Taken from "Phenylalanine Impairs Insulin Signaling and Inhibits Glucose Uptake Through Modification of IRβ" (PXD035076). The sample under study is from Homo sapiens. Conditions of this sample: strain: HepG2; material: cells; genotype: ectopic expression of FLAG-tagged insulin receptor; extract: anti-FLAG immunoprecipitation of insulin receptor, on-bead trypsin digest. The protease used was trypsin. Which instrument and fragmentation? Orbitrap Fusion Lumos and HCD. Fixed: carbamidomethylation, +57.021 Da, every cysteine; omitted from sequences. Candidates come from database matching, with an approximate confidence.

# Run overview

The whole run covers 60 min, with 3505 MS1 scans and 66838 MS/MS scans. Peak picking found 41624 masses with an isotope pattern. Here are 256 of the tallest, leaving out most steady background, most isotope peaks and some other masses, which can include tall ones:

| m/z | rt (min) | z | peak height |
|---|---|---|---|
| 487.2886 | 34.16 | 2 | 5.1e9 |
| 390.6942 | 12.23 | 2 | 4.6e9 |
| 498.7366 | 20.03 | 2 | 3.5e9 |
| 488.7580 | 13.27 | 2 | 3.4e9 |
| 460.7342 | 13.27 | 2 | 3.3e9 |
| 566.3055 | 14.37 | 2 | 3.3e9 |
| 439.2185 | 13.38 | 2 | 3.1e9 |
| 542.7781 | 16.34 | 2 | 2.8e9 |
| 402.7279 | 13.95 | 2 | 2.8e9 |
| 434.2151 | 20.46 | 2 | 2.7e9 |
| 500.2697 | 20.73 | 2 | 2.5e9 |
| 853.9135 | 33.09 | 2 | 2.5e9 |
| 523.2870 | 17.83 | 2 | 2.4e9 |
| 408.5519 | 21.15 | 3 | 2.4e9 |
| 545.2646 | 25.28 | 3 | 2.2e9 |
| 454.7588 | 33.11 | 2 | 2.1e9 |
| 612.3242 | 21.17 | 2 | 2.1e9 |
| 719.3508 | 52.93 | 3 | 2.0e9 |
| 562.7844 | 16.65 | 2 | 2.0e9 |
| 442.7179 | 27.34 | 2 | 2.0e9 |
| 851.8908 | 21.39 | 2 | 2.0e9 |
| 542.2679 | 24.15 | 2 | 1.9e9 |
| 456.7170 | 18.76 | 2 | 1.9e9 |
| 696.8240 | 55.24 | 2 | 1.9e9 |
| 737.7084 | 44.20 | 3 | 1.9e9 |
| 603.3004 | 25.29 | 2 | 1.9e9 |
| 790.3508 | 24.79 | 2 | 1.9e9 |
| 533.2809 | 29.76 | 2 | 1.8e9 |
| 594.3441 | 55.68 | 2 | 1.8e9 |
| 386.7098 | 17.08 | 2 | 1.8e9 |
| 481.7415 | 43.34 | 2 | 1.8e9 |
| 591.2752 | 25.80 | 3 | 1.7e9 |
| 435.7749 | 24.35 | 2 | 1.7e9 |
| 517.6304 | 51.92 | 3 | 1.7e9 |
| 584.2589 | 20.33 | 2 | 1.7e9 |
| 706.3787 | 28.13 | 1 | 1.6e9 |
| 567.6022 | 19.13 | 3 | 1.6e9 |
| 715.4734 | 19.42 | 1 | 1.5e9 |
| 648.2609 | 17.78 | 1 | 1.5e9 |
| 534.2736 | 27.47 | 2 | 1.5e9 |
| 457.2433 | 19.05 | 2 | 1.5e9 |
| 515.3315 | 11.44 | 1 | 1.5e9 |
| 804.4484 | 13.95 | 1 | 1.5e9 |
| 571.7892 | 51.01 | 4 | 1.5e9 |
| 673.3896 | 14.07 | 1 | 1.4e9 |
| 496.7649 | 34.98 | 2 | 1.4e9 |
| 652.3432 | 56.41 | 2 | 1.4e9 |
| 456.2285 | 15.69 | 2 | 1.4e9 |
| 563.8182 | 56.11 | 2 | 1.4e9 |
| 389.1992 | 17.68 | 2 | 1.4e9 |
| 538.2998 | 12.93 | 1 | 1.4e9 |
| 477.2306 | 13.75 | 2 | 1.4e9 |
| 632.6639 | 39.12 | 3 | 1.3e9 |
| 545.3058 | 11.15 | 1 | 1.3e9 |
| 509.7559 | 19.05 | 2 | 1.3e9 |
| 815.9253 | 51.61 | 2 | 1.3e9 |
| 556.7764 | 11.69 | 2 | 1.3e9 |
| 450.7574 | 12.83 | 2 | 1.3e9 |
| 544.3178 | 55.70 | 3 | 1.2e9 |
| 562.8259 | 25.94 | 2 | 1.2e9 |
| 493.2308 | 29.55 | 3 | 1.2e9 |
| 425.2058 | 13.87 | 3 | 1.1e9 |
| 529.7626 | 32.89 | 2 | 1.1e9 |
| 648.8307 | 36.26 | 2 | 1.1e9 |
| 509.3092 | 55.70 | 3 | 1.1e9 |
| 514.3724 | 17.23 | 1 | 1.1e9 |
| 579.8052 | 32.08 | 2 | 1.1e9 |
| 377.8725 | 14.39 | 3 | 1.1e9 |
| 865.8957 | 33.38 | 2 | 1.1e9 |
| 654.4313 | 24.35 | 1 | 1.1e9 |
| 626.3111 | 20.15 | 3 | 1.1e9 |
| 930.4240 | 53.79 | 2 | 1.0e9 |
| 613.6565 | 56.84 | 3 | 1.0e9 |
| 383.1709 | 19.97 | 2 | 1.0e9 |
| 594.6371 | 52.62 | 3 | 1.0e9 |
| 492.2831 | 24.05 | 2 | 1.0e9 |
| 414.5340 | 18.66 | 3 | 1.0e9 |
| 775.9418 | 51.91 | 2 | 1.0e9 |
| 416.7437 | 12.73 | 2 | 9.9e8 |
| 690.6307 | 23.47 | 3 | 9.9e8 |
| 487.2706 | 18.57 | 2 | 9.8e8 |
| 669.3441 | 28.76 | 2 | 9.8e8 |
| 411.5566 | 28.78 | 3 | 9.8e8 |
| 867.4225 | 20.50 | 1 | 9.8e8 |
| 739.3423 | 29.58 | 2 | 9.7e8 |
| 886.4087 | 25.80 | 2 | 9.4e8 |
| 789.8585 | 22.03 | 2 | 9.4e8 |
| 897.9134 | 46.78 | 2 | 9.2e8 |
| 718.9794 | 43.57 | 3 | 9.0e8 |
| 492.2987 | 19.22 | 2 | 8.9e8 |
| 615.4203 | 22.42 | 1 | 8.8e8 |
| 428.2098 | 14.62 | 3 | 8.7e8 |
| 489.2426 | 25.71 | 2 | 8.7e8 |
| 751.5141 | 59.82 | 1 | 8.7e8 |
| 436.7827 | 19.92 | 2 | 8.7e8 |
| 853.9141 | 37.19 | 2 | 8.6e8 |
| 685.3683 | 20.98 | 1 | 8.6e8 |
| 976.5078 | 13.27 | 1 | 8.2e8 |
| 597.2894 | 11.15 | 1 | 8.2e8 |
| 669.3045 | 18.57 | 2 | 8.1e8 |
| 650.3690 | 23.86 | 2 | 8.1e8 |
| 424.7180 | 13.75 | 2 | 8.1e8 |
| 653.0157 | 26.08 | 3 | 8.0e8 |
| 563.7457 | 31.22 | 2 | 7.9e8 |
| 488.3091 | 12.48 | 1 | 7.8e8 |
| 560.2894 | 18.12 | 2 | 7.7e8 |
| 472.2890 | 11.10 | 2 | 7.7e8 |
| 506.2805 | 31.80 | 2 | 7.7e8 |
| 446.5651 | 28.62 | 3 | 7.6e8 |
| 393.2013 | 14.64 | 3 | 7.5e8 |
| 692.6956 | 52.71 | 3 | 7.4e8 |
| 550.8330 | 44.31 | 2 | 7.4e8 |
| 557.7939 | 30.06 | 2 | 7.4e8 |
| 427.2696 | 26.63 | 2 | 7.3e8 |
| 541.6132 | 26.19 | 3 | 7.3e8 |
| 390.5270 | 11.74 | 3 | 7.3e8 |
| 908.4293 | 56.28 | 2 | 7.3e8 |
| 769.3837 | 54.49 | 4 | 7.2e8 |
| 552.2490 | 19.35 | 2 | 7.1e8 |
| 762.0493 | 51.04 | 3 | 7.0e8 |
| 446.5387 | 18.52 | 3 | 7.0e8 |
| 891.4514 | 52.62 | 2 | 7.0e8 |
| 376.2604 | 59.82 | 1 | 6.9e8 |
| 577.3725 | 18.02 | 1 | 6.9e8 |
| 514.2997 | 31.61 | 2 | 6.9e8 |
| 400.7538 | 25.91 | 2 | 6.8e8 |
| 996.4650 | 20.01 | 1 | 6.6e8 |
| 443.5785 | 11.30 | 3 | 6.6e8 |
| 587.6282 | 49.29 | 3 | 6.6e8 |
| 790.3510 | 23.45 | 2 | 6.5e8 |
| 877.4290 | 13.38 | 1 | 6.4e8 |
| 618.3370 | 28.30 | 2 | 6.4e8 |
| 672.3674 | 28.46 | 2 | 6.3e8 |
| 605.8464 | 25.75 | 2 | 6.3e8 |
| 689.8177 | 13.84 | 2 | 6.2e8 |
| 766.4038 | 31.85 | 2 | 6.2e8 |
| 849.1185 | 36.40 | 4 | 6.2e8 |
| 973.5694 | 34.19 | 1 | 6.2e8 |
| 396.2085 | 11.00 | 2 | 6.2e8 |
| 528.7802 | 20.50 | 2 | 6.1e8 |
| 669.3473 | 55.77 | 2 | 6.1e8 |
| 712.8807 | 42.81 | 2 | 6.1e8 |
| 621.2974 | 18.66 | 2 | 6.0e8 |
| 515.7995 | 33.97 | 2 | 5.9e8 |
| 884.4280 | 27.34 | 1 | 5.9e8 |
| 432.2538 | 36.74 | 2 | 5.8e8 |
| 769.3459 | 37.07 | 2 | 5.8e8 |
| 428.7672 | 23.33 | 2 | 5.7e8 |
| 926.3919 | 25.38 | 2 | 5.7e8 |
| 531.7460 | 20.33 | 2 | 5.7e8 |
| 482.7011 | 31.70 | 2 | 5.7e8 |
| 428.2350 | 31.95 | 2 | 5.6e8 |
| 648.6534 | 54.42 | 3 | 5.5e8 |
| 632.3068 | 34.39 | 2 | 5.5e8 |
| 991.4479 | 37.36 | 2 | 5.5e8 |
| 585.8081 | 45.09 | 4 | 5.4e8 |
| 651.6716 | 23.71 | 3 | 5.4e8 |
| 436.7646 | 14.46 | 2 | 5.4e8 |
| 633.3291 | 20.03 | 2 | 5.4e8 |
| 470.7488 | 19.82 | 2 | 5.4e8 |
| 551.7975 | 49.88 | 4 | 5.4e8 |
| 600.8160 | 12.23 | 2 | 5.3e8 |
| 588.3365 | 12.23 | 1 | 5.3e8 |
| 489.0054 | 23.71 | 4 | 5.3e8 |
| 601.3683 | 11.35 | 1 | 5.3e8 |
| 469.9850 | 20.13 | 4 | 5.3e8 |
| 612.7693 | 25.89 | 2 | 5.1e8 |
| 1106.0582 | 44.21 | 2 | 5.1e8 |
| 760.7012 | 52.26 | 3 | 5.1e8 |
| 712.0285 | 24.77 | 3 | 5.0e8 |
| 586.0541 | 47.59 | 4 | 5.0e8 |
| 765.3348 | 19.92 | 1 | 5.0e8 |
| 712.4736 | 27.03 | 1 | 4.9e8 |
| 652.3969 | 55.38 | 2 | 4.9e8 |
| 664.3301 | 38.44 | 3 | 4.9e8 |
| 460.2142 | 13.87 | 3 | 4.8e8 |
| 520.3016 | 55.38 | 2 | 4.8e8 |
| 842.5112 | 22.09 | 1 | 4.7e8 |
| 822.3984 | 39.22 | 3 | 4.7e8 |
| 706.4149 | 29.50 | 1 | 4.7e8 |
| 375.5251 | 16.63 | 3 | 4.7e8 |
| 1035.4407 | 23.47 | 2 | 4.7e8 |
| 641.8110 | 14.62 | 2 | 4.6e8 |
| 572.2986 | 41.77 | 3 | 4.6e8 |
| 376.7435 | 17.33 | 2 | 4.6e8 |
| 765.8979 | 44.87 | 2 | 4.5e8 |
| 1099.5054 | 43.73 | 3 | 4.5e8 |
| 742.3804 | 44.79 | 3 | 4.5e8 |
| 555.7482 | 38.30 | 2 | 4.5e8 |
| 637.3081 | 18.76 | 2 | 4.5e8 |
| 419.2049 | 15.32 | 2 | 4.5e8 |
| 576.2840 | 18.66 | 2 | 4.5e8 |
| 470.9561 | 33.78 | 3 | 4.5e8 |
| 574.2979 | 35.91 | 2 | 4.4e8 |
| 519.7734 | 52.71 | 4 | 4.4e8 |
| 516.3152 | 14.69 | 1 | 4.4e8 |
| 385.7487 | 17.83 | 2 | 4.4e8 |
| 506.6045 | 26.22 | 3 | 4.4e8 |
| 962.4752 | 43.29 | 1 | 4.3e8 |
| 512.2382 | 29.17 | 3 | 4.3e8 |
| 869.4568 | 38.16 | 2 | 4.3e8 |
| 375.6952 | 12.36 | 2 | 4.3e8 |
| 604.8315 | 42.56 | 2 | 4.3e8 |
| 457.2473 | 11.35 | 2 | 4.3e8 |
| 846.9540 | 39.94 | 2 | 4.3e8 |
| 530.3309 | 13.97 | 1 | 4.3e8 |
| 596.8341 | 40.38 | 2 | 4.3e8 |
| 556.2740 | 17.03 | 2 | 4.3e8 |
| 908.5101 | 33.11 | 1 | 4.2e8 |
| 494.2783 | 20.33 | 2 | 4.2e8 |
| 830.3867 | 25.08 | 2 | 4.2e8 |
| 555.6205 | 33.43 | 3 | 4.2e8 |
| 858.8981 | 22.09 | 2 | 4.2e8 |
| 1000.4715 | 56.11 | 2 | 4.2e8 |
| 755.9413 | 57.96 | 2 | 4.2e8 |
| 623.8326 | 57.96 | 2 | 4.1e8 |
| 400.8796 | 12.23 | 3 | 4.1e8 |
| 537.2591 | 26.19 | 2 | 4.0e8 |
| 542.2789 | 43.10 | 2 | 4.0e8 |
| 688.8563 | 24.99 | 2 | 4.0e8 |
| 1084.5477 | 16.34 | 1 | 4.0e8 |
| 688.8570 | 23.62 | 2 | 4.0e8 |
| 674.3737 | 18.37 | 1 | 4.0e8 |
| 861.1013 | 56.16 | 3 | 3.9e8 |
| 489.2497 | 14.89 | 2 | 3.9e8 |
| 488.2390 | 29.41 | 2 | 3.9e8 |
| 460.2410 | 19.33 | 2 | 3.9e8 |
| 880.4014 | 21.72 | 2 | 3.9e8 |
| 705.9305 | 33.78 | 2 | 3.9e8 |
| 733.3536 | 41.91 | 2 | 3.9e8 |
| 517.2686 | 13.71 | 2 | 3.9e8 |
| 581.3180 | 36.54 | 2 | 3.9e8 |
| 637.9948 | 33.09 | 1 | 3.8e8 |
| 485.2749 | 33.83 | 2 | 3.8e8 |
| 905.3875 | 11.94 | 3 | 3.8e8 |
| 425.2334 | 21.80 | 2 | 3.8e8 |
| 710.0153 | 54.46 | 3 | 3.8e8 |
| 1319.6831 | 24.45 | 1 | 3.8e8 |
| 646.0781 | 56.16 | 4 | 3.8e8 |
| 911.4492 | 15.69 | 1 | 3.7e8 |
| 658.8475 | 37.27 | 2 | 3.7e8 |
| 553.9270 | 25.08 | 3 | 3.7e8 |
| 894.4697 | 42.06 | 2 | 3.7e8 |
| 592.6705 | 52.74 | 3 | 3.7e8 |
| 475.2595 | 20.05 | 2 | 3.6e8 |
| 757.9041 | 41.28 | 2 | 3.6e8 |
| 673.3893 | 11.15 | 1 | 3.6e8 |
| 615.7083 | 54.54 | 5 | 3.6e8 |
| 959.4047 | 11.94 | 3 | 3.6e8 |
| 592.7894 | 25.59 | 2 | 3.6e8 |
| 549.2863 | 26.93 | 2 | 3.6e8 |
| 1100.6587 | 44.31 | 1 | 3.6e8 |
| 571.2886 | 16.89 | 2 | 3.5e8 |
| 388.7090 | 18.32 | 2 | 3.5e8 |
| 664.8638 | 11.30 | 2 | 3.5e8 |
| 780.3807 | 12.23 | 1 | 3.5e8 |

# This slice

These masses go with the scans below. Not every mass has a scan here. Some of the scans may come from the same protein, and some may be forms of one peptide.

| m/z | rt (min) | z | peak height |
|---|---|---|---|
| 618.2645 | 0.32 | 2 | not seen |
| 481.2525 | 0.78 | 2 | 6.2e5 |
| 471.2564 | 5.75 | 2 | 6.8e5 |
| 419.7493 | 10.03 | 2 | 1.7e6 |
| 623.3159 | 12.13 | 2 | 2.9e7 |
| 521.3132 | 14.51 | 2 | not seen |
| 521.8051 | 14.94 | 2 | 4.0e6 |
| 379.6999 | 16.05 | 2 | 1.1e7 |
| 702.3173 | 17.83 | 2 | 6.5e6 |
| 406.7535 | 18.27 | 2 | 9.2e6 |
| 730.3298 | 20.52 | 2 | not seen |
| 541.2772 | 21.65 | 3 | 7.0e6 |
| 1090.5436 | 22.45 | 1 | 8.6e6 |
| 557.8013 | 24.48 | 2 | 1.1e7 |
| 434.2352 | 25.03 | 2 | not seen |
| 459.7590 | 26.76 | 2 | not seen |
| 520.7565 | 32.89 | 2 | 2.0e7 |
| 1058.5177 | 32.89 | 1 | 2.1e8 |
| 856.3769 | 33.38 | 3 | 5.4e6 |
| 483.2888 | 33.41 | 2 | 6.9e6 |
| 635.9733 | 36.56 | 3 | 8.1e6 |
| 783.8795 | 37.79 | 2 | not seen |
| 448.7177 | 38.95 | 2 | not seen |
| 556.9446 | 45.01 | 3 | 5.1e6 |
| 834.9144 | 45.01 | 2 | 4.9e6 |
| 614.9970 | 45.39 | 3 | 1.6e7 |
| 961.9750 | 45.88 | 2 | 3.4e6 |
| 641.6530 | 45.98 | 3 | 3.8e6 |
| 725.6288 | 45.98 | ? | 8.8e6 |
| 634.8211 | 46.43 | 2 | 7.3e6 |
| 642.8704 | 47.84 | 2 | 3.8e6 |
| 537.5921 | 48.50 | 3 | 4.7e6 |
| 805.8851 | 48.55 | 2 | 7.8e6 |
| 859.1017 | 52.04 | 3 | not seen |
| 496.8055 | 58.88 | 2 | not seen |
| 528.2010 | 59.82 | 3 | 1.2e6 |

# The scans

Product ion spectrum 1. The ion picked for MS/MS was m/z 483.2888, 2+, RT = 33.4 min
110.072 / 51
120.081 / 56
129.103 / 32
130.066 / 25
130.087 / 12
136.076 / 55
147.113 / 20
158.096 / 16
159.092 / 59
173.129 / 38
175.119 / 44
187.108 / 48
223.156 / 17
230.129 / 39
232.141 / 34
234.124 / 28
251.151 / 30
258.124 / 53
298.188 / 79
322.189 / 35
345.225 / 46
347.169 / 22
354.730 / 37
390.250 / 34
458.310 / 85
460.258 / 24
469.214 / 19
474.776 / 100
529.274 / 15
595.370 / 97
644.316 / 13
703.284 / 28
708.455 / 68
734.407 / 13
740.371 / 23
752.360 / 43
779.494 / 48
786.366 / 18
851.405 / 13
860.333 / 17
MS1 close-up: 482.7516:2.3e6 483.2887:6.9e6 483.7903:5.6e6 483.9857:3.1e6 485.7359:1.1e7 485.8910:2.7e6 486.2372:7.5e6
Annotation:
immonium H 110.072
immonium W 159.092
y(1) 175.119
internal LH-CO 223.156
a(2) 230.129
internal LH 251.151
b(2) 258.124
y(5)++ 298.188
internal ALH 322.189
y(3) 345.225
y(6)++ 354.730
y(7)++ 390.250
y(4) 458.310
prec-NH3++ 474.776
y(5) 595.370
y(6) 708.455
y(7) 779.494
Match: WALHIVAR, confident
Protein: Importin-8 (IPO8, O15397)

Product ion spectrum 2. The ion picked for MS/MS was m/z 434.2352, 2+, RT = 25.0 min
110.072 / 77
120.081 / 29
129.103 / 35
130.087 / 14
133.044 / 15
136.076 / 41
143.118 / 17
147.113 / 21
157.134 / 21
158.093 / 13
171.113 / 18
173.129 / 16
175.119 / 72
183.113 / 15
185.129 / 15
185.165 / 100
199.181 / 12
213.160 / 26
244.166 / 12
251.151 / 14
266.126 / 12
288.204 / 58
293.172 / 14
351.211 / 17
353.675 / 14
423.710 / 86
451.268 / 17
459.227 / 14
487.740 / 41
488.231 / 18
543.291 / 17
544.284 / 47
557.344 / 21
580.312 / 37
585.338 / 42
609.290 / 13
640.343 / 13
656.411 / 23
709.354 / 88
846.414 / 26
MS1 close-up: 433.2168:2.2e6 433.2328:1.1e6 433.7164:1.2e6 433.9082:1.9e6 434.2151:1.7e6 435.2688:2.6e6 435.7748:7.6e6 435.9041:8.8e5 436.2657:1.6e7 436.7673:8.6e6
Annotation: no ion series assigned
Match: unknown

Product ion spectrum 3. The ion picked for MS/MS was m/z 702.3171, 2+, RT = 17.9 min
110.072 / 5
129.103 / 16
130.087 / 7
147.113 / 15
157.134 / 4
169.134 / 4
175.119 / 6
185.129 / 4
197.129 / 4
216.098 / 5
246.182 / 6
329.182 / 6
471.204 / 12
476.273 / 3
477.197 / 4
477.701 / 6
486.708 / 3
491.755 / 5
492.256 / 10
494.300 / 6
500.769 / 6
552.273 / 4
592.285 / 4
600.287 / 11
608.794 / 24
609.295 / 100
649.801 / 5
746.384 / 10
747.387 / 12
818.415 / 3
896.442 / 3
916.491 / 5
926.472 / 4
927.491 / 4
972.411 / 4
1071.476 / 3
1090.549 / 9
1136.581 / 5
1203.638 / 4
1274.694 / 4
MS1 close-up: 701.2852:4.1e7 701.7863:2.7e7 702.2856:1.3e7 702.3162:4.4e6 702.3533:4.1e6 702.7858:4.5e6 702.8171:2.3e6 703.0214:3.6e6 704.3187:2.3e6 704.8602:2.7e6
Annotation: no ion series assigned
Match: unknown

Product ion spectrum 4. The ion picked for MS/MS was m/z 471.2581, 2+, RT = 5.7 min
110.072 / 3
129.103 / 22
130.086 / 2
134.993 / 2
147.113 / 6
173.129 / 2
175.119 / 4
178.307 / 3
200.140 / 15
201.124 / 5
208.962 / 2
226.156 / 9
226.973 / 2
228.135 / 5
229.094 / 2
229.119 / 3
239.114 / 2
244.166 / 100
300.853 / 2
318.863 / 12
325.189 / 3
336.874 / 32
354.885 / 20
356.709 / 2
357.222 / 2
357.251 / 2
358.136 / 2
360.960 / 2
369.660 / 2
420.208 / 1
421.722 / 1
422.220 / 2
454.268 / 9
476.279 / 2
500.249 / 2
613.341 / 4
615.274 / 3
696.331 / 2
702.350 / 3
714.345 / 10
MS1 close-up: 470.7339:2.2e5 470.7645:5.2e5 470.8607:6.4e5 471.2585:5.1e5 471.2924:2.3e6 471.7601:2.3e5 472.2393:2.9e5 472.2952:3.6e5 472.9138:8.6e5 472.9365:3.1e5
Annotation:
immonium H 110.072
y(1)-H2O 129.103
y(1)-NH3 130.086
y(1) 147.113
y(7)++ 421.722
y(4) 500.249
y(5) 615.274
y(6)-H2O 696.331
y(6) 714.345
Match: VKVDESHK, fairly confident
Protein: Kinectin (KTN1, Q86UP2)

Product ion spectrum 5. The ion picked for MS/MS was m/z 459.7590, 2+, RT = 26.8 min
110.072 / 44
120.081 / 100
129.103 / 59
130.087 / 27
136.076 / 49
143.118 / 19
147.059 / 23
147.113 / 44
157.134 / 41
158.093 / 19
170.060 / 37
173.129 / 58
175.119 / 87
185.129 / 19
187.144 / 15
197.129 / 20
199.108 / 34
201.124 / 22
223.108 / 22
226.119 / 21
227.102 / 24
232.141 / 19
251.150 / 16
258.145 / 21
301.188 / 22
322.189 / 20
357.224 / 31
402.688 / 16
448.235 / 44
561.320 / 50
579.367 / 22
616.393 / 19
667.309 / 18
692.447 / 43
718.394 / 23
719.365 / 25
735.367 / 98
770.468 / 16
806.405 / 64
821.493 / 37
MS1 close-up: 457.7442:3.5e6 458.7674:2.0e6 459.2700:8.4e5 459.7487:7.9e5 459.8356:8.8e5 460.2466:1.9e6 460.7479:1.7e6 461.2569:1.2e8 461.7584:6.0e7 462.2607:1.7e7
Annotation: no ion series assigned
Match: no confident match

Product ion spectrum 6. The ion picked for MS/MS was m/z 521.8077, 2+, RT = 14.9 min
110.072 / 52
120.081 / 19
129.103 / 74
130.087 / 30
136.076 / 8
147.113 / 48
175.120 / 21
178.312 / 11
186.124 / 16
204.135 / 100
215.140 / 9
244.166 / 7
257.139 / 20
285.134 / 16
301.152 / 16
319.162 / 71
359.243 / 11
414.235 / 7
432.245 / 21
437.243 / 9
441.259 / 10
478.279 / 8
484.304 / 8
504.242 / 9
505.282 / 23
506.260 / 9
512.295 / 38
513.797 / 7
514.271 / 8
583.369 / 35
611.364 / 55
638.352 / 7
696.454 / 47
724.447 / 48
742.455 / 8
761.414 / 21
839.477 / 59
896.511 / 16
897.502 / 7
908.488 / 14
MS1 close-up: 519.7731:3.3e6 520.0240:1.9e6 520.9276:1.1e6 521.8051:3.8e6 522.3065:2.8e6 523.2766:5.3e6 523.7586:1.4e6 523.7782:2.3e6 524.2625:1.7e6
Annotation:
y(1)-H2O 129.103
y(1)-NH3 130.087
y(1) 147.113
y(2)-H2O 186.124
y(2) 204.135
y(3)-H2O 301.152
y(3) 319.162
y(4)-H2O 414.235
y(4) 432.245
b(5) 441.259
a(6) 484.304
b(6) 512.295
a(7) 583.369
b(7) 611.364
a(8) 696.454
b(8) 724.447
b(9) 839.477
Match: RGAGVAVLN(deam)GK, confident
Protein: Influenza virus NS1A-binding protein (IVNS1ABP, Q9Y6Y0)

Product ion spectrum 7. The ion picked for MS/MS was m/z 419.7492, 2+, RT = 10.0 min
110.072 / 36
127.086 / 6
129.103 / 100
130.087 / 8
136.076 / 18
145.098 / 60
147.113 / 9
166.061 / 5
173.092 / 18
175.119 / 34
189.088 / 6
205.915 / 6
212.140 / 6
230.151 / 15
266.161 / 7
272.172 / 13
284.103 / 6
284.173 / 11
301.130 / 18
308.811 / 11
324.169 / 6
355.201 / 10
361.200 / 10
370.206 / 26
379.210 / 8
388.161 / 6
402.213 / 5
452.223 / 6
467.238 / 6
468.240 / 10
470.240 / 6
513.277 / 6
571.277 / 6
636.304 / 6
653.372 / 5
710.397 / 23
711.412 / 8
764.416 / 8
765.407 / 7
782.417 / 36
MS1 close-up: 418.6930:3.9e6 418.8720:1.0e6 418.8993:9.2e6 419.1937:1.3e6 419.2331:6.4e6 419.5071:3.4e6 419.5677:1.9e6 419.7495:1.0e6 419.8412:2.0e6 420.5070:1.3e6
Annotation:
immonium H 110.072
y(1) 175.119
y(5) 653.372
y(6) 710.397
Match: KGEVIHR, fairly confident
Protein: Gem-associated protein 5 (GEMIN5, Q8TEQ6)

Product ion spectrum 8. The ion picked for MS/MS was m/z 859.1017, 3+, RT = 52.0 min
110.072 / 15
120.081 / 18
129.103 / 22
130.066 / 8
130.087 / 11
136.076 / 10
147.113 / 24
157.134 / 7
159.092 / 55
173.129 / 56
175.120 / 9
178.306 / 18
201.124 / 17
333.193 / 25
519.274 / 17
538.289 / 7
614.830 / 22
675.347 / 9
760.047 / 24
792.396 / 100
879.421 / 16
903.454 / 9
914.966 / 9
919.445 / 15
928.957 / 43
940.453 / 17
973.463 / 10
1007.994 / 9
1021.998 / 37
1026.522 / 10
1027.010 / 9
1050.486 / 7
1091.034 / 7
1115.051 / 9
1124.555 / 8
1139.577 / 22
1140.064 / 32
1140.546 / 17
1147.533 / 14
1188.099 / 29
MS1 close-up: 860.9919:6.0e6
Annotation:
immonium H 110.072
y(1)-H2O 129.103
y(1)-NH3 130.087
y(1) 147.113
immonium W 159.092
a(2) 173.129
b(2) 201.124
y(2) 333.193
y(3) 519.274
internal PPETL 538.289
y(9)++ 614.830
internal PPETLH 675.347
y(18)+++ 760.047
y(19)+++ 792.396
y(14)++ 919.445
y(16)++ 1026.522
y(17)++ 1091.034
y(18)++ 1139.577
y(19)++ 1188.099
Match: TVPPETLHIDEDDRPELVWWK, fairly confident
Protein: Importin-8 (IPO8, O15397)

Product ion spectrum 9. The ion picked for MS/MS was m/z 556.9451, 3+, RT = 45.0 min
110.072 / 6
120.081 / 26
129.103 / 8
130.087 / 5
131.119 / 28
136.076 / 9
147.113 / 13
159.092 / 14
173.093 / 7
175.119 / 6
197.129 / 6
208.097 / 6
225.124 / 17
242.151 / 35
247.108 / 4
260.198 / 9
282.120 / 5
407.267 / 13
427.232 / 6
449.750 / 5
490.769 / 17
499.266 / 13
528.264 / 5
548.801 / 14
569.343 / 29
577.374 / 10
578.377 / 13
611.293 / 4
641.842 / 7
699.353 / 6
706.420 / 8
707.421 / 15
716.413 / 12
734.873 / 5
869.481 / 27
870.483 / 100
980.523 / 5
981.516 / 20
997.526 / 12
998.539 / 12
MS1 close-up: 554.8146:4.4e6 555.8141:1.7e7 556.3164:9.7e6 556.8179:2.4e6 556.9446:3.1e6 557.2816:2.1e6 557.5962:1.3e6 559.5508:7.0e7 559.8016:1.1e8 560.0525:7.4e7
Annotation:
immonium H 110.072
immonium F 120.081
immonium W 159.092
a(2) 173.093
y(1) 175.119
internal SGH 282.120
y(9)++ 499.266
y(10)++ 548.801
y(5) 569.343
y(11)++ 641.842
y(12)++ 699.353
y(6) 716.413
y(13)++ 734.873
y(9) 997.526
Match: EAADWVSGHFPSPIR, confident
Protein: DNA polymerase delta catalytic subunit (POLD1, P28340)

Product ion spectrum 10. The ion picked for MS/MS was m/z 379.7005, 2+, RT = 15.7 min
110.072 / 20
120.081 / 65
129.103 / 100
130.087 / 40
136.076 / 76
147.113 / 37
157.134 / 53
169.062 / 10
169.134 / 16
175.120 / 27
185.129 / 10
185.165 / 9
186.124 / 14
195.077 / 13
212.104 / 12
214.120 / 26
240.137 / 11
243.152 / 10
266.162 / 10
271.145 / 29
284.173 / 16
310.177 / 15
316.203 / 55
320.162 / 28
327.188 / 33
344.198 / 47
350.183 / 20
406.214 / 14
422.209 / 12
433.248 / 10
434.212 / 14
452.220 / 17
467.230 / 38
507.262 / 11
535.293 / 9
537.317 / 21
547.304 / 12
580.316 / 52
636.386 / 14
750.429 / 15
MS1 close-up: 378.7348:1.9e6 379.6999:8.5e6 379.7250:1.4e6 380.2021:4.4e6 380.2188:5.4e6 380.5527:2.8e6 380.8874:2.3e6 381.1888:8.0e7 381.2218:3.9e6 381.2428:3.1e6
Annotation: no ion series assigned
Match: no peptide assigned

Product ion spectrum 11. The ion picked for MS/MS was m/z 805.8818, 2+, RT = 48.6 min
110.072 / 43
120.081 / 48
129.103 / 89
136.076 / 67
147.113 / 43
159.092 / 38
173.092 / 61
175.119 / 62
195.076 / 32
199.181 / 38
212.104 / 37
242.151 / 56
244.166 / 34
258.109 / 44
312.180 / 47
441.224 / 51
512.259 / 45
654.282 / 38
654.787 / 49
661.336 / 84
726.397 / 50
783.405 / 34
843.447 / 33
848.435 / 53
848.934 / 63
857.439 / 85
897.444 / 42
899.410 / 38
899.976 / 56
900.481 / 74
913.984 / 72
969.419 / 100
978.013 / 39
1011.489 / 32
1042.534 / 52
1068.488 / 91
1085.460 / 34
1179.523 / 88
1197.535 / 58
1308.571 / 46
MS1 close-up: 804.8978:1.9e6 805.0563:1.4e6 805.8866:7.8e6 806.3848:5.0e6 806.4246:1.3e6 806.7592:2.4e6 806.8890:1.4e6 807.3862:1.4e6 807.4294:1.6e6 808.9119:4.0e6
Annotation:
immonium H 110.072
immonium Y 136.076
b(2) 173.092
y(1) 175.119
internal LQ 242.151
internal QE 258.109
y(2) 312.180
y(3) 441.224
y(4) 512.259
y(10)-H2O++ 654.282
y(10)-NH3++ 654.787
y(6) 726.397
y(7) 969.419
y(8) 1068.488
y(9)-H2O 1179.523
y(9) 1197.535
y(10)-NH3 1308.571
Match: TALQEVY(ph)TLAEHR, confident
Protein: Importin-8 (IPO8, O15397)

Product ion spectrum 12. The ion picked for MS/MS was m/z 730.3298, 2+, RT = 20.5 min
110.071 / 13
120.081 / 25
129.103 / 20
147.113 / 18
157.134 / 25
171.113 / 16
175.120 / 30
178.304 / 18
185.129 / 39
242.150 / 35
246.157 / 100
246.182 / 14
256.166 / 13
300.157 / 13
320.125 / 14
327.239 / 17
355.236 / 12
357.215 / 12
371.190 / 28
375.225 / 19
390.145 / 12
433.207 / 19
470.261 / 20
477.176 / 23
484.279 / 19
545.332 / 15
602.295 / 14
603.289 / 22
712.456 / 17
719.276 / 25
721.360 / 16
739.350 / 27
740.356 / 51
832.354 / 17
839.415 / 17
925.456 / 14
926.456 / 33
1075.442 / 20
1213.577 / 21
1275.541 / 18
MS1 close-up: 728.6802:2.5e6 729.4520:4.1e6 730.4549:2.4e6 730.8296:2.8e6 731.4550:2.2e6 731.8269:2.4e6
Annotation:
y(1)-H2O 129.103
y(1) 147.113
a(2) 157.134
b(2) 185.129
b(3) 256.166
y(2) 390.145
y(3) 477.176
y(5) 719.276
y(6) 832.354
y(8) 1075.442
y(10) 1275.541
Match: IAAENELNQSY(ph)K, confident
Protein: Importin-8 (IPO8, O15397)

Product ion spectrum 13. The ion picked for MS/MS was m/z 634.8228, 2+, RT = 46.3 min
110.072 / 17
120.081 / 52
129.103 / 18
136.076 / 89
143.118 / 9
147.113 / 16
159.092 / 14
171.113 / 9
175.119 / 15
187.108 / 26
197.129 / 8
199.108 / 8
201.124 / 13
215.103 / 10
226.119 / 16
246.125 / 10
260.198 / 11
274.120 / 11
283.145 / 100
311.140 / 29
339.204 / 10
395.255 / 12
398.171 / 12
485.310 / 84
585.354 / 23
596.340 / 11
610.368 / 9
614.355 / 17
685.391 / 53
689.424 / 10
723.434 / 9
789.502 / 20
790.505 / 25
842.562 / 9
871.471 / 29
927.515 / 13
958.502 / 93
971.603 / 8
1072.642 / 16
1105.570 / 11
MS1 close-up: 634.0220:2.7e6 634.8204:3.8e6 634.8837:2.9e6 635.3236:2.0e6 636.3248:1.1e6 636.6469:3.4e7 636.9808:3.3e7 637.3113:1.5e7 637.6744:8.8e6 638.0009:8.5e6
Annotation:
immonium F 120.081
y(1)-H2O 129.103
immonium Y 136.076
y(1) 147.113
immonium W 159.092
internal PQ 226.119
internal SW-CO 246.125
y(2) 260.198
internal SW 274.120
a(2) 283.145
b(2) 311.140
internal PQL 339.204
b(3) 398.171
y(4) 485.310
y(5)-H2O 596.340
y(5) 614.355
y(6) 685.391
y(7) 871.471
y(8) 958.502
y(9) 1105.570
Match: YFSWAEPQLK, confident
Protein: Proline and serine-rich protein 1 (PROSER1, Q86XN7)

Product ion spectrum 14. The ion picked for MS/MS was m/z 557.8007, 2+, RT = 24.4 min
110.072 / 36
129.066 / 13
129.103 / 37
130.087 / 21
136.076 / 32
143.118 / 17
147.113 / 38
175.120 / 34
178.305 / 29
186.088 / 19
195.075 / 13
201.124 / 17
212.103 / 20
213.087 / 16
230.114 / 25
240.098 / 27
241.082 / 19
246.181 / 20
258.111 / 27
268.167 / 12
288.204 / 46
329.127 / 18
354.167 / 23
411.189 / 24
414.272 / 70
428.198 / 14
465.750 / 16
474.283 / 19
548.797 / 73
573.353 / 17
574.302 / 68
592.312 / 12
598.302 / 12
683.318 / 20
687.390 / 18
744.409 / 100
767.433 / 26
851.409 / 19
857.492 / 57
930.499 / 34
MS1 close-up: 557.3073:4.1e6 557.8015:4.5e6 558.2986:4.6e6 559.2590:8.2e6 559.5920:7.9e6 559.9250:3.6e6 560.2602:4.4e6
Annotation:
y(1)-H2O 129.103
y(1)-NH3 130.087
y(1) 147.113
a(2) 230.114
b(2)-H2O 240.098
b(2)-NH3 241.082
y(2) 246.181
b(2) 258.111
internal PAV 268.167
internal CPA 329.127
b(3)-NH3 354.167
b(4)-NH3 411.189
y(4) 414.272
internal GICP 428.198
prec-H2O++ 548.797
y(5) 574.302
b(6)-H2O 683.318
y(6) 687.390
y(7) 744.409
b(8)-H2O 851.409
y(8) 857.492
Match: QELGICPAVK, confident
Protein: Multifunctional protein CAD (CAD, P27708)

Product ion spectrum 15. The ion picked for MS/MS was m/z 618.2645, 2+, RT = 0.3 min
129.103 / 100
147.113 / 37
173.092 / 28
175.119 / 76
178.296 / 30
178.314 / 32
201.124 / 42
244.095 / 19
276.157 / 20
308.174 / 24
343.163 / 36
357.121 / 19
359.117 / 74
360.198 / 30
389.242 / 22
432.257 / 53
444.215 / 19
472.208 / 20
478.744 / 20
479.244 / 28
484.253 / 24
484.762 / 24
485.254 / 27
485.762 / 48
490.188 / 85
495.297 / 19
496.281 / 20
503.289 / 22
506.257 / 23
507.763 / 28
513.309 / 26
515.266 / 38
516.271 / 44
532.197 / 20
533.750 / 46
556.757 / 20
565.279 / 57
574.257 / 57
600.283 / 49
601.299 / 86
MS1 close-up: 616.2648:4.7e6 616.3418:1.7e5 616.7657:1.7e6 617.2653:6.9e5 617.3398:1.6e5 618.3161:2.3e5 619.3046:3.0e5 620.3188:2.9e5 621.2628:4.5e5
Annotation: no ion series assigned
Match: not identified

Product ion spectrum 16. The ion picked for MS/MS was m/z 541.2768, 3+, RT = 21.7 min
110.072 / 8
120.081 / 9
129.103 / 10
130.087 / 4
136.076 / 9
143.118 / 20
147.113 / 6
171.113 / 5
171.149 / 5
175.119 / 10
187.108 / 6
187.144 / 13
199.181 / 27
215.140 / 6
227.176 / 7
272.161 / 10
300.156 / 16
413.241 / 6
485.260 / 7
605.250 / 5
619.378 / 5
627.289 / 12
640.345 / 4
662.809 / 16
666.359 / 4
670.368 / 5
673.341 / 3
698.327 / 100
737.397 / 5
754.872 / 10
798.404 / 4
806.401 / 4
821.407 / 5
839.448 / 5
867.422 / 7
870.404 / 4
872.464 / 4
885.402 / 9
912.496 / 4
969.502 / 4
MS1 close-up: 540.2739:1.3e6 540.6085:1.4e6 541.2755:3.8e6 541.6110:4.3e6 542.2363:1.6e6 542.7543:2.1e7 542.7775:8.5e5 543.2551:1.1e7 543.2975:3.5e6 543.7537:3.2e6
Annotation:
immonium Y 136.076
y(1) 175.119
a(2) 199.181
b(2) 227.176
y(10)++ 627.289
y(11)++ 662.809
y(12)++ 698.327
y(13)++ 754.872
Match: LIAAGGYNREECLR, fairly confident
Protein: Influenza virus NS1A-binding protein (IVNS1ABP, Q9Y6Y0)

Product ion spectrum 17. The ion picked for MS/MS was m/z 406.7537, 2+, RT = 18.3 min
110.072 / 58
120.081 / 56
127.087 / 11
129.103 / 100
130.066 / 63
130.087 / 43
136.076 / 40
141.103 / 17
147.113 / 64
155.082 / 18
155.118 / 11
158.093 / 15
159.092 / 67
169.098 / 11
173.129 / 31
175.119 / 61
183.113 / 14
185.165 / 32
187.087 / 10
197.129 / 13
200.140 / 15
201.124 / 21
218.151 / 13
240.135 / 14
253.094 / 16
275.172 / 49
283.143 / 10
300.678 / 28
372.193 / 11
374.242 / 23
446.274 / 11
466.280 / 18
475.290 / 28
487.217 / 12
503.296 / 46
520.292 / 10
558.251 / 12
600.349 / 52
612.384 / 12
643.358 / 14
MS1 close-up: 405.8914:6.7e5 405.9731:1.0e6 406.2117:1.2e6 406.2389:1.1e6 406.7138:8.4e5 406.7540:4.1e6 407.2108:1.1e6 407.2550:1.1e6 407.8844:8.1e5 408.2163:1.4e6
Annotation:
y(1)-NH3 158.093
y(1) 175.119
a(2) 185.165
y(6)++ 300.678
y(4) 446.274
y(5) 503.296
y(6) 600.349
Match: VIPGVATR, leaning
Probably co-isolated: GDKADAWTVGAK (3+), giving y(1) 147.113, y(2) 218.151, y(3) 275.172, y(4) 374.242, y(5) 475.290, b(5) 487.217, b(6) 558.251

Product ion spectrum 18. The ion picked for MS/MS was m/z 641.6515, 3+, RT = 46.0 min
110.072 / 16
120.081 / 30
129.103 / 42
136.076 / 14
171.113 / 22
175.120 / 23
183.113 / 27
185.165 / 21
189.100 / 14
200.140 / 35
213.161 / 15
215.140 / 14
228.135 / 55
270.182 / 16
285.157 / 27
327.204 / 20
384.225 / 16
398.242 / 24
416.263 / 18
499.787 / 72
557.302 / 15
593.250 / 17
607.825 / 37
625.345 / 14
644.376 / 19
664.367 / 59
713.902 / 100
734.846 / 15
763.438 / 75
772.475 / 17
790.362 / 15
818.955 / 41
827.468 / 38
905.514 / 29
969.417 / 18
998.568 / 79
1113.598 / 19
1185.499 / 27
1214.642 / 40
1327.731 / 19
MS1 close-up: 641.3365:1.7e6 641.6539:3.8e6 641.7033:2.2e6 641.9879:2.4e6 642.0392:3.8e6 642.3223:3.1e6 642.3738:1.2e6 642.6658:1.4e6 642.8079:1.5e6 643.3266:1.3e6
Annotation:
immonium H 110.072
immonium Y 136.076
y(1) 175.120
a(2) 200.140
b(2) 228.135
internal VQG 285.157
b(3) 327.204
internal VVQG 384.225
internal VQGL 398.242
y(9)++ 593.250
y(5) 625.345
y(12)++ 734.846
y(13)-NH3++ 790.362
y(7) 969.417
y(9) 1185.499
Match: QVVQGLLSETY(ph)LEAHR, fairly confident
Protein: DNA replication licensing factor MCM7 (MCM7, P33993)

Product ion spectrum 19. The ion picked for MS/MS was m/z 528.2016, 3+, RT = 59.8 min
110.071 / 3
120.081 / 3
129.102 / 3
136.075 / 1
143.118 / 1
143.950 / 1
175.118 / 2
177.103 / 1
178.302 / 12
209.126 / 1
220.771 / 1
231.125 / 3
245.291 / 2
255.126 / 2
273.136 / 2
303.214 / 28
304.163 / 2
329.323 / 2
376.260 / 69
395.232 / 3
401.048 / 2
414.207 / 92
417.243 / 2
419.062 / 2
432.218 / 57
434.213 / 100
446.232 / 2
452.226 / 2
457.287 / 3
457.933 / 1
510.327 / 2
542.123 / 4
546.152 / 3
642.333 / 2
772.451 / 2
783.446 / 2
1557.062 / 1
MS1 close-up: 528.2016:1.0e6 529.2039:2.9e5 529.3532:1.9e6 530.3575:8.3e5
Annotation: no ion series assigned
Match: unknown

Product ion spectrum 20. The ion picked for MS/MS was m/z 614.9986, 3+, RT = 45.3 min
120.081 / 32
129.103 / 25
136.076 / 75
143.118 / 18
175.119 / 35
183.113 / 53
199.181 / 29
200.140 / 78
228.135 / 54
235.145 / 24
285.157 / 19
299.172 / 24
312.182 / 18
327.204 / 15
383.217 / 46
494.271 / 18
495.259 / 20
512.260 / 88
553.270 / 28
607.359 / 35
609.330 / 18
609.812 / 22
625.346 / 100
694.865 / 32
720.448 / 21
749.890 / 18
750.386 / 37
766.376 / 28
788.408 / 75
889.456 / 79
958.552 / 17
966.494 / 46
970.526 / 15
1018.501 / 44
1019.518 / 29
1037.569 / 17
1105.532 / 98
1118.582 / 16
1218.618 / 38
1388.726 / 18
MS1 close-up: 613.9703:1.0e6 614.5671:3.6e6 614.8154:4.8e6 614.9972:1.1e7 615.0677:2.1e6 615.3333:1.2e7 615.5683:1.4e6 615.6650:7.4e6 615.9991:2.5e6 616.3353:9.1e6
Against scan 18, this peptide measures about 79.96 Da lighter. Recurring here: that scan's b(2), b(3), y(1) and y(5). Shifted by that mass, divided by the ion's charge: scan 18's y(7) to 889.456, y(9) to 1105.532, y(9)++ to 553.270, y(12)++ to 694.865.
Annotation:
immonium Y 136.076
y(1) 175.119
a(2) 200.140
b(2) 228.135
internal VQG 285.157
internal QGL 299.172
y(2) 312.182
b(3) 327.204
y(3) 383.217
b(5)-H2O 494.271
b(5)-NH3 495.259
y(4) 512.260
y(9)++ 553.270
b(6)-H2O 607.359
y(10)++ 609.812
y(5) 625.346
y(12)++ 694.865
b(7)-H2O 720.448
y(13)-H2O++ 749.890
y(13)-NH3++ 750.386
y(6) 788.408
y(7) 889.456
y(8) 1018.501
b(10)-H2O 1037.569
y(9) 1105.532
y(12) 1388.726
Match: QVVQGLLSETYLEAHR, confident
Protein: DNA replication licensing factor MCM7 (MCM7, P33993)

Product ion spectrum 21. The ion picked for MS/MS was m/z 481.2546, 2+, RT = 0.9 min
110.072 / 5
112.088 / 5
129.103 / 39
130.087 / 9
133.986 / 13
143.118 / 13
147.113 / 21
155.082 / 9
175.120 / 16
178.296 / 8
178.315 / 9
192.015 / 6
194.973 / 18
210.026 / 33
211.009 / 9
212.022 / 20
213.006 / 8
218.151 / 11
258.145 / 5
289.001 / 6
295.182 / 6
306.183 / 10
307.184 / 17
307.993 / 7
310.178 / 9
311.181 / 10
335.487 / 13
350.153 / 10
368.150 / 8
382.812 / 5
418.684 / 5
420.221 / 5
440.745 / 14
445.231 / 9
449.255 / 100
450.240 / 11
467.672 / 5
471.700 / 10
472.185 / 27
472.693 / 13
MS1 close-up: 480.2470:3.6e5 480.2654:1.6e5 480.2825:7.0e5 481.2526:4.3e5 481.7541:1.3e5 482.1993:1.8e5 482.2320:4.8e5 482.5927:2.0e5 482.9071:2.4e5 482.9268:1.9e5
Annotation: no ion series assigned
Match: unidentified

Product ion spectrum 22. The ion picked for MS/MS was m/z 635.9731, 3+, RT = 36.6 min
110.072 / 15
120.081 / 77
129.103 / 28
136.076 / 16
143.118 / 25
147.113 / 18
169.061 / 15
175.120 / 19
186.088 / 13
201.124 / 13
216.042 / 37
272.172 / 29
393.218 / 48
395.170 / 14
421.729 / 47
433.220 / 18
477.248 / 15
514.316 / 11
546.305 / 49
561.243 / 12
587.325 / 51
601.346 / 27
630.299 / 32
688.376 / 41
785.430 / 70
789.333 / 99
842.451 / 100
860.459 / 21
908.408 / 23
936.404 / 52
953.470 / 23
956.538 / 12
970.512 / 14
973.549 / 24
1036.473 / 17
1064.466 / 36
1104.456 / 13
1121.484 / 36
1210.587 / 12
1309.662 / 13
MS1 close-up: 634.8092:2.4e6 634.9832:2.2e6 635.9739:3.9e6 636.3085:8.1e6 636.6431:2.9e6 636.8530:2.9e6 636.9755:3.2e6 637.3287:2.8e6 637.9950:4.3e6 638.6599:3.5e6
Annotation:
immonium F 120.081
immonium Y 136.076
y(1) 175.120
internal QG 186.088
immonium Y(ph) 216.042
y(2) 272.172
y(7)++ 393.218
b(5)++ 395.170
y(8)++ 421.729
b(3) 433.220
y(9)-NH3++ 477.248
y(4) 514.316
b(4) 546.305
b(8)++ 561.243
y(5) 601.346
prec-NH3+++ 630.299
y(6) 688.376
y(7) 785.430
b(5) 789.333
y(8) 842.451
a(6) 908.408
b(6) 936.404
y(9) 970.512
a(7) 1036.473
b(7) 1064.466
b(8)-NH3 1104.456
b(8) 1121.484
Match: RFELY(ph)FQGPSSNKPR, confident
Protein: DNA replication licensing factor MCM7 (MCM7, P33993)

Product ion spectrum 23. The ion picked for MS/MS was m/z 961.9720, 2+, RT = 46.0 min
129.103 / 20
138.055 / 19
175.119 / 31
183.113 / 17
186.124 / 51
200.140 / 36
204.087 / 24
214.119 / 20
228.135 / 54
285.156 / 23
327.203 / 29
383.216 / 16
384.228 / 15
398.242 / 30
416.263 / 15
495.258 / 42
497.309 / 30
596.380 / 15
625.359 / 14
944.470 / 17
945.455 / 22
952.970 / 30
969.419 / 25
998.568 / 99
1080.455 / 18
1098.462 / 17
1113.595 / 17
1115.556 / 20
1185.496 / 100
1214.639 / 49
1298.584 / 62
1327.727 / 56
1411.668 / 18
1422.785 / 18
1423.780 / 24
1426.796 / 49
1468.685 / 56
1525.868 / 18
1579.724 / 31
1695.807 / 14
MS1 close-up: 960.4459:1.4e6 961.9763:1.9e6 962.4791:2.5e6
Same neutral mass as scan 18, at another charge and at about the same time. Shared peaks include scan 18's b(2), b(3), y(1), y(7) and y(9).
Annotation:
y(1) 175.119
a(2) 200.140
b(2) 228.135
internal VQG 285.156
b(3) 327.203
y(3) 383.216
internal VVQG 384.228
internal VQGL 398.242
b(5)-NH3 495.258
prec-H2O++ 952.970
y(7) 969.419
y(8)-H2O 1080.455
y(8) 1098.462
y(9) 1185.496
y(12) 1468.685
y(13)-NH3 1579.724
y(14) 1695.807
Match: QVVQGLLSETY(ph)LEAHR, confident
Protein: DNA replication licensing factor MCM7 (MCM7, P33993)

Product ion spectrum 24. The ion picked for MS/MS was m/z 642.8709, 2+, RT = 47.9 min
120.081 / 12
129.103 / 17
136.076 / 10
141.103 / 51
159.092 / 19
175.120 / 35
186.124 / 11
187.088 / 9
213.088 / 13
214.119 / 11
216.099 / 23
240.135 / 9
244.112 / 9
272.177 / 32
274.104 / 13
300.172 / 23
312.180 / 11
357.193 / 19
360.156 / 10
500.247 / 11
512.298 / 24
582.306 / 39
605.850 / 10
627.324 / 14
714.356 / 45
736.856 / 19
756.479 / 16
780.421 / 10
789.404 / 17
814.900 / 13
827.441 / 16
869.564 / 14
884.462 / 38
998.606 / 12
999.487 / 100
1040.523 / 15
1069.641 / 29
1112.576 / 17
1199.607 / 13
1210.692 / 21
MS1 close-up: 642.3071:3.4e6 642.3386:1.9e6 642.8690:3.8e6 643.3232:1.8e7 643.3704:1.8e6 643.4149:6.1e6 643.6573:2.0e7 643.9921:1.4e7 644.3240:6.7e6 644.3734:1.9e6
Annotation: no ion series assigned
Match: none found

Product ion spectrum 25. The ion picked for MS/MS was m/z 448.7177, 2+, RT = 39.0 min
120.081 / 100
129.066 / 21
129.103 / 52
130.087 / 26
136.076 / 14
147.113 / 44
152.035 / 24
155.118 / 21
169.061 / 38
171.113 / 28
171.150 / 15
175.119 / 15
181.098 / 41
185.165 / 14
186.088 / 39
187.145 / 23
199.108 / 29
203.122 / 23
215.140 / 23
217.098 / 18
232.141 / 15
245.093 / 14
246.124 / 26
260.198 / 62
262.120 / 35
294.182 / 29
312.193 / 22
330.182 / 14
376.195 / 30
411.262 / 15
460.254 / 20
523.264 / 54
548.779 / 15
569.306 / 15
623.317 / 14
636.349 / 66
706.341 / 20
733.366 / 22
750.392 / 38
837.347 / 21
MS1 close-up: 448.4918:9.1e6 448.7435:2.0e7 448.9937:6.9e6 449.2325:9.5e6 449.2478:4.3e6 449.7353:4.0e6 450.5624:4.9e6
Annotation:
immonium Y 136.076
y(1) 175.119
y(2) 232.141
a(2) 246.124
y(4) 460.254
y(5) 623.317
Match: CLYEVGR, fairly confident
Protein: ATPase family AAA domain-containing protein 5 (ATAD5, Q96QE3)
Probably co-isolated: FNLFNSR (2+), giving b(2) 262.120, y(3) 376.195, y(4) 523.264, y(5) 636.349, y(6) 750.392

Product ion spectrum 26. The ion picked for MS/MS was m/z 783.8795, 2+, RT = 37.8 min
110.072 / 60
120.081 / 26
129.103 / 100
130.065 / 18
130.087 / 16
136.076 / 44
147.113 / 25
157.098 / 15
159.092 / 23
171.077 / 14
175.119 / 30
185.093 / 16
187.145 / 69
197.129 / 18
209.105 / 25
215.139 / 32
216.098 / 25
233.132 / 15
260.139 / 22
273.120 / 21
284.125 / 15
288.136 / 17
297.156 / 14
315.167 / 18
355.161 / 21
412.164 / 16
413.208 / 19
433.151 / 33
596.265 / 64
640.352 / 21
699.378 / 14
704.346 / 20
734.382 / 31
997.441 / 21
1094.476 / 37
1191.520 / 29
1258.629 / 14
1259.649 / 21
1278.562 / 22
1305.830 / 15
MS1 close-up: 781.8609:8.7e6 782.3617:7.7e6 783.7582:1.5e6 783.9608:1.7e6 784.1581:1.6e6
Annotation: no ion series assigned
Match: no reliable match

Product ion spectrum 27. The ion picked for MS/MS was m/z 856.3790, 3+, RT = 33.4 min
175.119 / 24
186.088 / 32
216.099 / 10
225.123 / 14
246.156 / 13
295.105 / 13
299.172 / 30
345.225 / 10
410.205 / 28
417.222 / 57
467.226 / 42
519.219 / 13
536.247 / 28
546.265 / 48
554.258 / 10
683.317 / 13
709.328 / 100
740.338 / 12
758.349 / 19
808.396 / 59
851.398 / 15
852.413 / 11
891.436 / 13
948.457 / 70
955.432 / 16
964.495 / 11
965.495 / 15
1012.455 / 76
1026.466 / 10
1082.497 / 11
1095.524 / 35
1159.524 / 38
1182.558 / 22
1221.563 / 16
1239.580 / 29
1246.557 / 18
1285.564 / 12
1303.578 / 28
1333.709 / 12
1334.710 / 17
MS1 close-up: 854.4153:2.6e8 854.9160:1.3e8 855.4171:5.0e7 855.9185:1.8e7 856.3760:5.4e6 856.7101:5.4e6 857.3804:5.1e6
Annotation:
y(1) 175.119
y(3) 345.225
y(17)++ 1082.497
Match: DCQLNAHKDHQY(ph)QFLEDAVR, doubtful
Protein: Transcription intermediary factor 1-beta (TRIM28, Q13263), if the peptide is right

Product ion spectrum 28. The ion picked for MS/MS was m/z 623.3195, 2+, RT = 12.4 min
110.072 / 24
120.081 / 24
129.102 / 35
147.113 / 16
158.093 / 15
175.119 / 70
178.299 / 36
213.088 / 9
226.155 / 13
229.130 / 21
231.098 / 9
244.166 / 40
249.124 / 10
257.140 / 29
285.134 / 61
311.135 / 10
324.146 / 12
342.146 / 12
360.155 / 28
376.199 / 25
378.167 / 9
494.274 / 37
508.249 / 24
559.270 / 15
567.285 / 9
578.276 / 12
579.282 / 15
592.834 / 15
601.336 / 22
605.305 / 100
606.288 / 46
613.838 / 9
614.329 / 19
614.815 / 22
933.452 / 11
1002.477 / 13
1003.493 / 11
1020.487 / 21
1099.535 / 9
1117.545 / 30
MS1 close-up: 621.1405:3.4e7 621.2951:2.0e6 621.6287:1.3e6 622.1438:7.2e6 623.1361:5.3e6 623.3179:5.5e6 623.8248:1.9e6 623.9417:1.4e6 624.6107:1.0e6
Annotation:
y(1)-H2O 129.102
y(1) 147.113
b(2) 226.155
y(2) 244.166
y(11)++ 559.270
y(9) 933.452
b(10) 1002.477
y(10) 1020.487
b(11) 1099.535
y(11) 1117.545
Match: KPSDSTDLASPK, fairly confident
Protein: Transcription factor E2F7 (E2F7, Q96AV8)

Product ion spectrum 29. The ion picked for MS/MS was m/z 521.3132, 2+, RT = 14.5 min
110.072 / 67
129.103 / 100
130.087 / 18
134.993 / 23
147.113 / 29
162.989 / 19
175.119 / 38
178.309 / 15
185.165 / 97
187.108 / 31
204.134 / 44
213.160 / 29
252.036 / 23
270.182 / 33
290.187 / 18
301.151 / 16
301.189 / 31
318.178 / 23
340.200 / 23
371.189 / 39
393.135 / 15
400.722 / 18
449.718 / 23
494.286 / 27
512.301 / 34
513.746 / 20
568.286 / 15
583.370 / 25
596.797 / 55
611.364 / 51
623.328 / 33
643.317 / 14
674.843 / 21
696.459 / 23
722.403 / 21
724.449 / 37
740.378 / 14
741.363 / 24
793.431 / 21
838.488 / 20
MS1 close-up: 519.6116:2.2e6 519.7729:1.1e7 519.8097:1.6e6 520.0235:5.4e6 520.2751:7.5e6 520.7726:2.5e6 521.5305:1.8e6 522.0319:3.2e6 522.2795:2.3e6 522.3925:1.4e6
Relative to scan 6, this peptide measures about 0.99 Da lighter. The peaks in common include scan 6's b(7), b(8), y(1) and y(2). Moved by the same mass: scan 6's b(9) to 838.488, y(3) to 318.178.
Annotation:
y(1)-H2O 129.103
y(1)-NH3 130.087
y(1) 147.113
y(2)-NH3 187.108
y(2) 204.134
internal VAV 270.182
y(3)-NH3 301.151
y(6)++ 301.189
y(3) 318.178
b(6)-H2O 494.286
a(7) 583.370
b(7) 611.364
b(8) 724.449
b(9) 838.488
Match: RGAGVAVLNGK, confident
Protein: Influenza virus NS1A-binding protein (IVNS1ABP, Q9Y6Y0)

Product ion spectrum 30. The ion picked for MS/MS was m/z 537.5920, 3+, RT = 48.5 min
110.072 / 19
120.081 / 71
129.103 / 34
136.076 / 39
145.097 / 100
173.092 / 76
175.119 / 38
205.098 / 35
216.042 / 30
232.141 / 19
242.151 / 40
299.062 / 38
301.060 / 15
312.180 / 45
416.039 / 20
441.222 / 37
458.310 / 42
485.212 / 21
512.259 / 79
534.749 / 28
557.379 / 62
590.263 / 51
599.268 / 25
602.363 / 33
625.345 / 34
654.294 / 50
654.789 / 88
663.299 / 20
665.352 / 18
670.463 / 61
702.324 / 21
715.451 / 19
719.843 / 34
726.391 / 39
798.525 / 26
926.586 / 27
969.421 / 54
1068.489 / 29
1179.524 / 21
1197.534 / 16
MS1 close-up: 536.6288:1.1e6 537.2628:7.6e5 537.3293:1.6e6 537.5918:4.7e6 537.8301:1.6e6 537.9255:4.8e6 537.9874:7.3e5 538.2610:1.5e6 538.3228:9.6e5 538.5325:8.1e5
Same neutral mass as scan 11, in a different charge state and at about the same time. The peaks in common include that scan's y(1), y(2), y(3), y(4), y(6), y(7), y(8) and y(9).
Annotation:
immonium H 110.072
immonium Y 136.076
a(2) 145.097
b(2) 173.092
y(1) 175.119
immonium Y(ph) 216.042
internal LQ 242.151
y(2) 312.180
y(3) 441.222
y(7)++ 485.212
y(4) 512.259
y(8)++ 534.749
y(9)-H2O++ 590.263
y(9)++ 599.268
y(5) 625.345
y(10)-H2O++ 654.294
y(10)-NH3++ 654.789
y(10)++ 663.299
y(11)++ 719.843
y(6) 726.391
y(7) 969.421
y(8) 1068.489
y(9)-H2O 1179.524
y(9) 1197.534
Match: TALQEVY(ph)TLAEHR, confident
Protein: Importin-8 (IPO8, O15397)

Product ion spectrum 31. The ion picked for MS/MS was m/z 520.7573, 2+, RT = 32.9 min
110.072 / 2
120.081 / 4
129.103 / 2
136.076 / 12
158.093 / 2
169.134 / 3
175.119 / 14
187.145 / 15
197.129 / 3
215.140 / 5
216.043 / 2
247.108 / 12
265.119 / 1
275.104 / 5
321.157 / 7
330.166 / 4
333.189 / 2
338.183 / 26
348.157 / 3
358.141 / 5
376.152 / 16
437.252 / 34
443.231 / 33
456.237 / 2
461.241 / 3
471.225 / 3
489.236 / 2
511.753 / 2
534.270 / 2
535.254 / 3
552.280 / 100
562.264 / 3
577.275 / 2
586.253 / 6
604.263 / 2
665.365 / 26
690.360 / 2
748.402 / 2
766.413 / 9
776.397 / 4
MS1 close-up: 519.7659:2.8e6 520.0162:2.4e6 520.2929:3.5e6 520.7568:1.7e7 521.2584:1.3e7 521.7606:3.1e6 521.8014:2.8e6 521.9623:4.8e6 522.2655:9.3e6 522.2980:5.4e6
Annotation:
immonium F 120.081
y(1)-NH3 158.093
y(1) 175.119
y(5)++ 333.189
a(3) 348.157
b(3)-H2O 358.141
b(3) 376.152
y(7)++ 456.237
a(4) 461.241
b(4)-H2O 471.225
b(4) 489.236
prec-H2O++ 511.753
y(4)-H2O 534.270
y(4)-NH3 535.254
y(4) 552.280
y(5) 665.365
y(6)-CH4SO 748.402
Match: EVM(ox)LETFR, fairly confident
Protein: Zinc finger protein 763 (ZNF763, Q0D2J5) (or a close relative)

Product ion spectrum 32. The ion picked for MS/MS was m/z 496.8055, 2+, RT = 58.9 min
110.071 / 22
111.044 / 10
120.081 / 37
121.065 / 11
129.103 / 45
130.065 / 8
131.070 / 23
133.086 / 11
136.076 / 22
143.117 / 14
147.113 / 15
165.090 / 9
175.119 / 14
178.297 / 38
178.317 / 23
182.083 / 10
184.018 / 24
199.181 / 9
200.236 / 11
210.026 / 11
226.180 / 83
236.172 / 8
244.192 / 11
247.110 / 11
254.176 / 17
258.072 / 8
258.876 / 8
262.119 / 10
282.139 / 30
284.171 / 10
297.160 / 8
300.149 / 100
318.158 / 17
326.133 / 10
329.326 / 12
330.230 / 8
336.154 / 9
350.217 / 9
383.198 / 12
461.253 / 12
Annotation: no ion series assigned
Match: no peptide assigned

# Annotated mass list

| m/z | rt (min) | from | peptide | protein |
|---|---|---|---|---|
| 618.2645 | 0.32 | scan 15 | unassigned | - |
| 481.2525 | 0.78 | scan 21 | unassigned | - |
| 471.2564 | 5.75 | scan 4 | VKVDESHK | KTN1 |
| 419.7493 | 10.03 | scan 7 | KGEVIHR | GEMIN5 |
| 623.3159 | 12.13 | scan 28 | KPSDSTDLASPK | E2F7 |
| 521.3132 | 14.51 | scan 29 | RGAGVAVLNGK | IVNS1ABP |
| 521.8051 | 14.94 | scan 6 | RGAGVAVLN(deam)GK | IVNS1ABP |
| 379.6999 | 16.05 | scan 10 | unassigned | - |
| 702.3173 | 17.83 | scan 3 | unassigned | - |
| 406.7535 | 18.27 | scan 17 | VIPGVATR (uncertain) | - |
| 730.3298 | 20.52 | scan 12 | IAAENELNQSY(ph)K | IPO8 |
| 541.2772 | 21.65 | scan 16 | LIAAGGYNREECLR | IVNS1ABP |
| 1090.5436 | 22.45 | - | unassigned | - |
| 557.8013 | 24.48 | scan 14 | QELGICPAVK | CAD |
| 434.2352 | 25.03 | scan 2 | unassigned | - |
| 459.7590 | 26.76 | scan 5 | unassigned | - |
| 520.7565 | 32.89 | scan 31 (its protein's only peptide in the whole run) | EVM(ox)LETFR | ZNF763 (or a close relative) (rests on one peptide) |
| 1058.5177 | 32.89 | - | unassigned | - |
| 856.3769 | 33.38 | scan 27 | DCQLNAHKDHQY(ph)QFLEDAVR (only a guess) | TRIM28, if the peptide is right |
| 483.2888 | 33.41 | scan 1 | WALHIVAR | IPO8 |
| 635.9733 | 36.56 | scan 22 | RFELY(ph)FQGPSSNKPR | MCM7 |
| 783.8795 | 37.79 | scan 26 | unassigned | - |
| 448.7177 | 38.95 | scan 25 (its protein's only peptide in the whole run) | CLYEVGR | ATAD5 (rests on one peptide) |
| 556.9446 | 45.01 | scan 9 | EAADWVSGHFPSPIR | POLD1 |
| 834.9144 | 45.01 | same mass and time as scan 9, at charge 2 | EAADWVSGHFPSPIR | POLD1 |
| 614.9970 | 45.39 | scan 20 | QVVQGLLSETYLEAHR | MCM7 |
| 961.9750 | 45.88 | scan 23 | QVVQGLLSETY(ph)LEAHR | MCM7 |
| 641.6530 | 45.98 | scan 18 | QVVQGLLSETY(ph)LEAHR | MCM7 |
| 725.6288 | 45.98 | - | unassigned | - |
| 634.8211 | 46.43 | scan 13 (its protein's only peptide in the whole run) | YFSWAEPQLK | PROSER1 (rests on one peptide) |
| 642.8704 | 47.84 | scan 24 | unassigned | - |
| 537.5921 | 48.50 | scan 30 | TALQEVY(ph)TLAEHR | IPO8 |
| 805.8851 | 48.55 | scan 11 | TALQEVY(ph)TLAEHR | IPO8 |
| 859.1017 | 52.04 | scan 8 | TVPPETLHIDEDDRPELVWWK | IPO8 |
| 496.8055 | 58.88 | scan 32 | unassigned | - |
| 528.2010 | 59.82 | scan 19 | unassigned | - |

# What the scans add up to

- Scans 1, 8, 11, 12 and 30: 4 peptides of Importin-8 (IPO8, O15397). These scans cover residues 20-31, 240-260, 264-271 and 989-1001 of its 1037 residues.
- Scans 6, 16 and 29: 2 peptides of Influenza virus NS1A-binding protein (IVNS1ABP, Q9Y6Y0). These scans cover residues 370-383 and 550-560 of its 642 residues.
- Scans 18, 20, 22 and 23: 2 peptides of DNA replication licensing factor MCM7 (MCM7, P33993). These scans cover residues 133-147 and 287-302 of its 719 residues.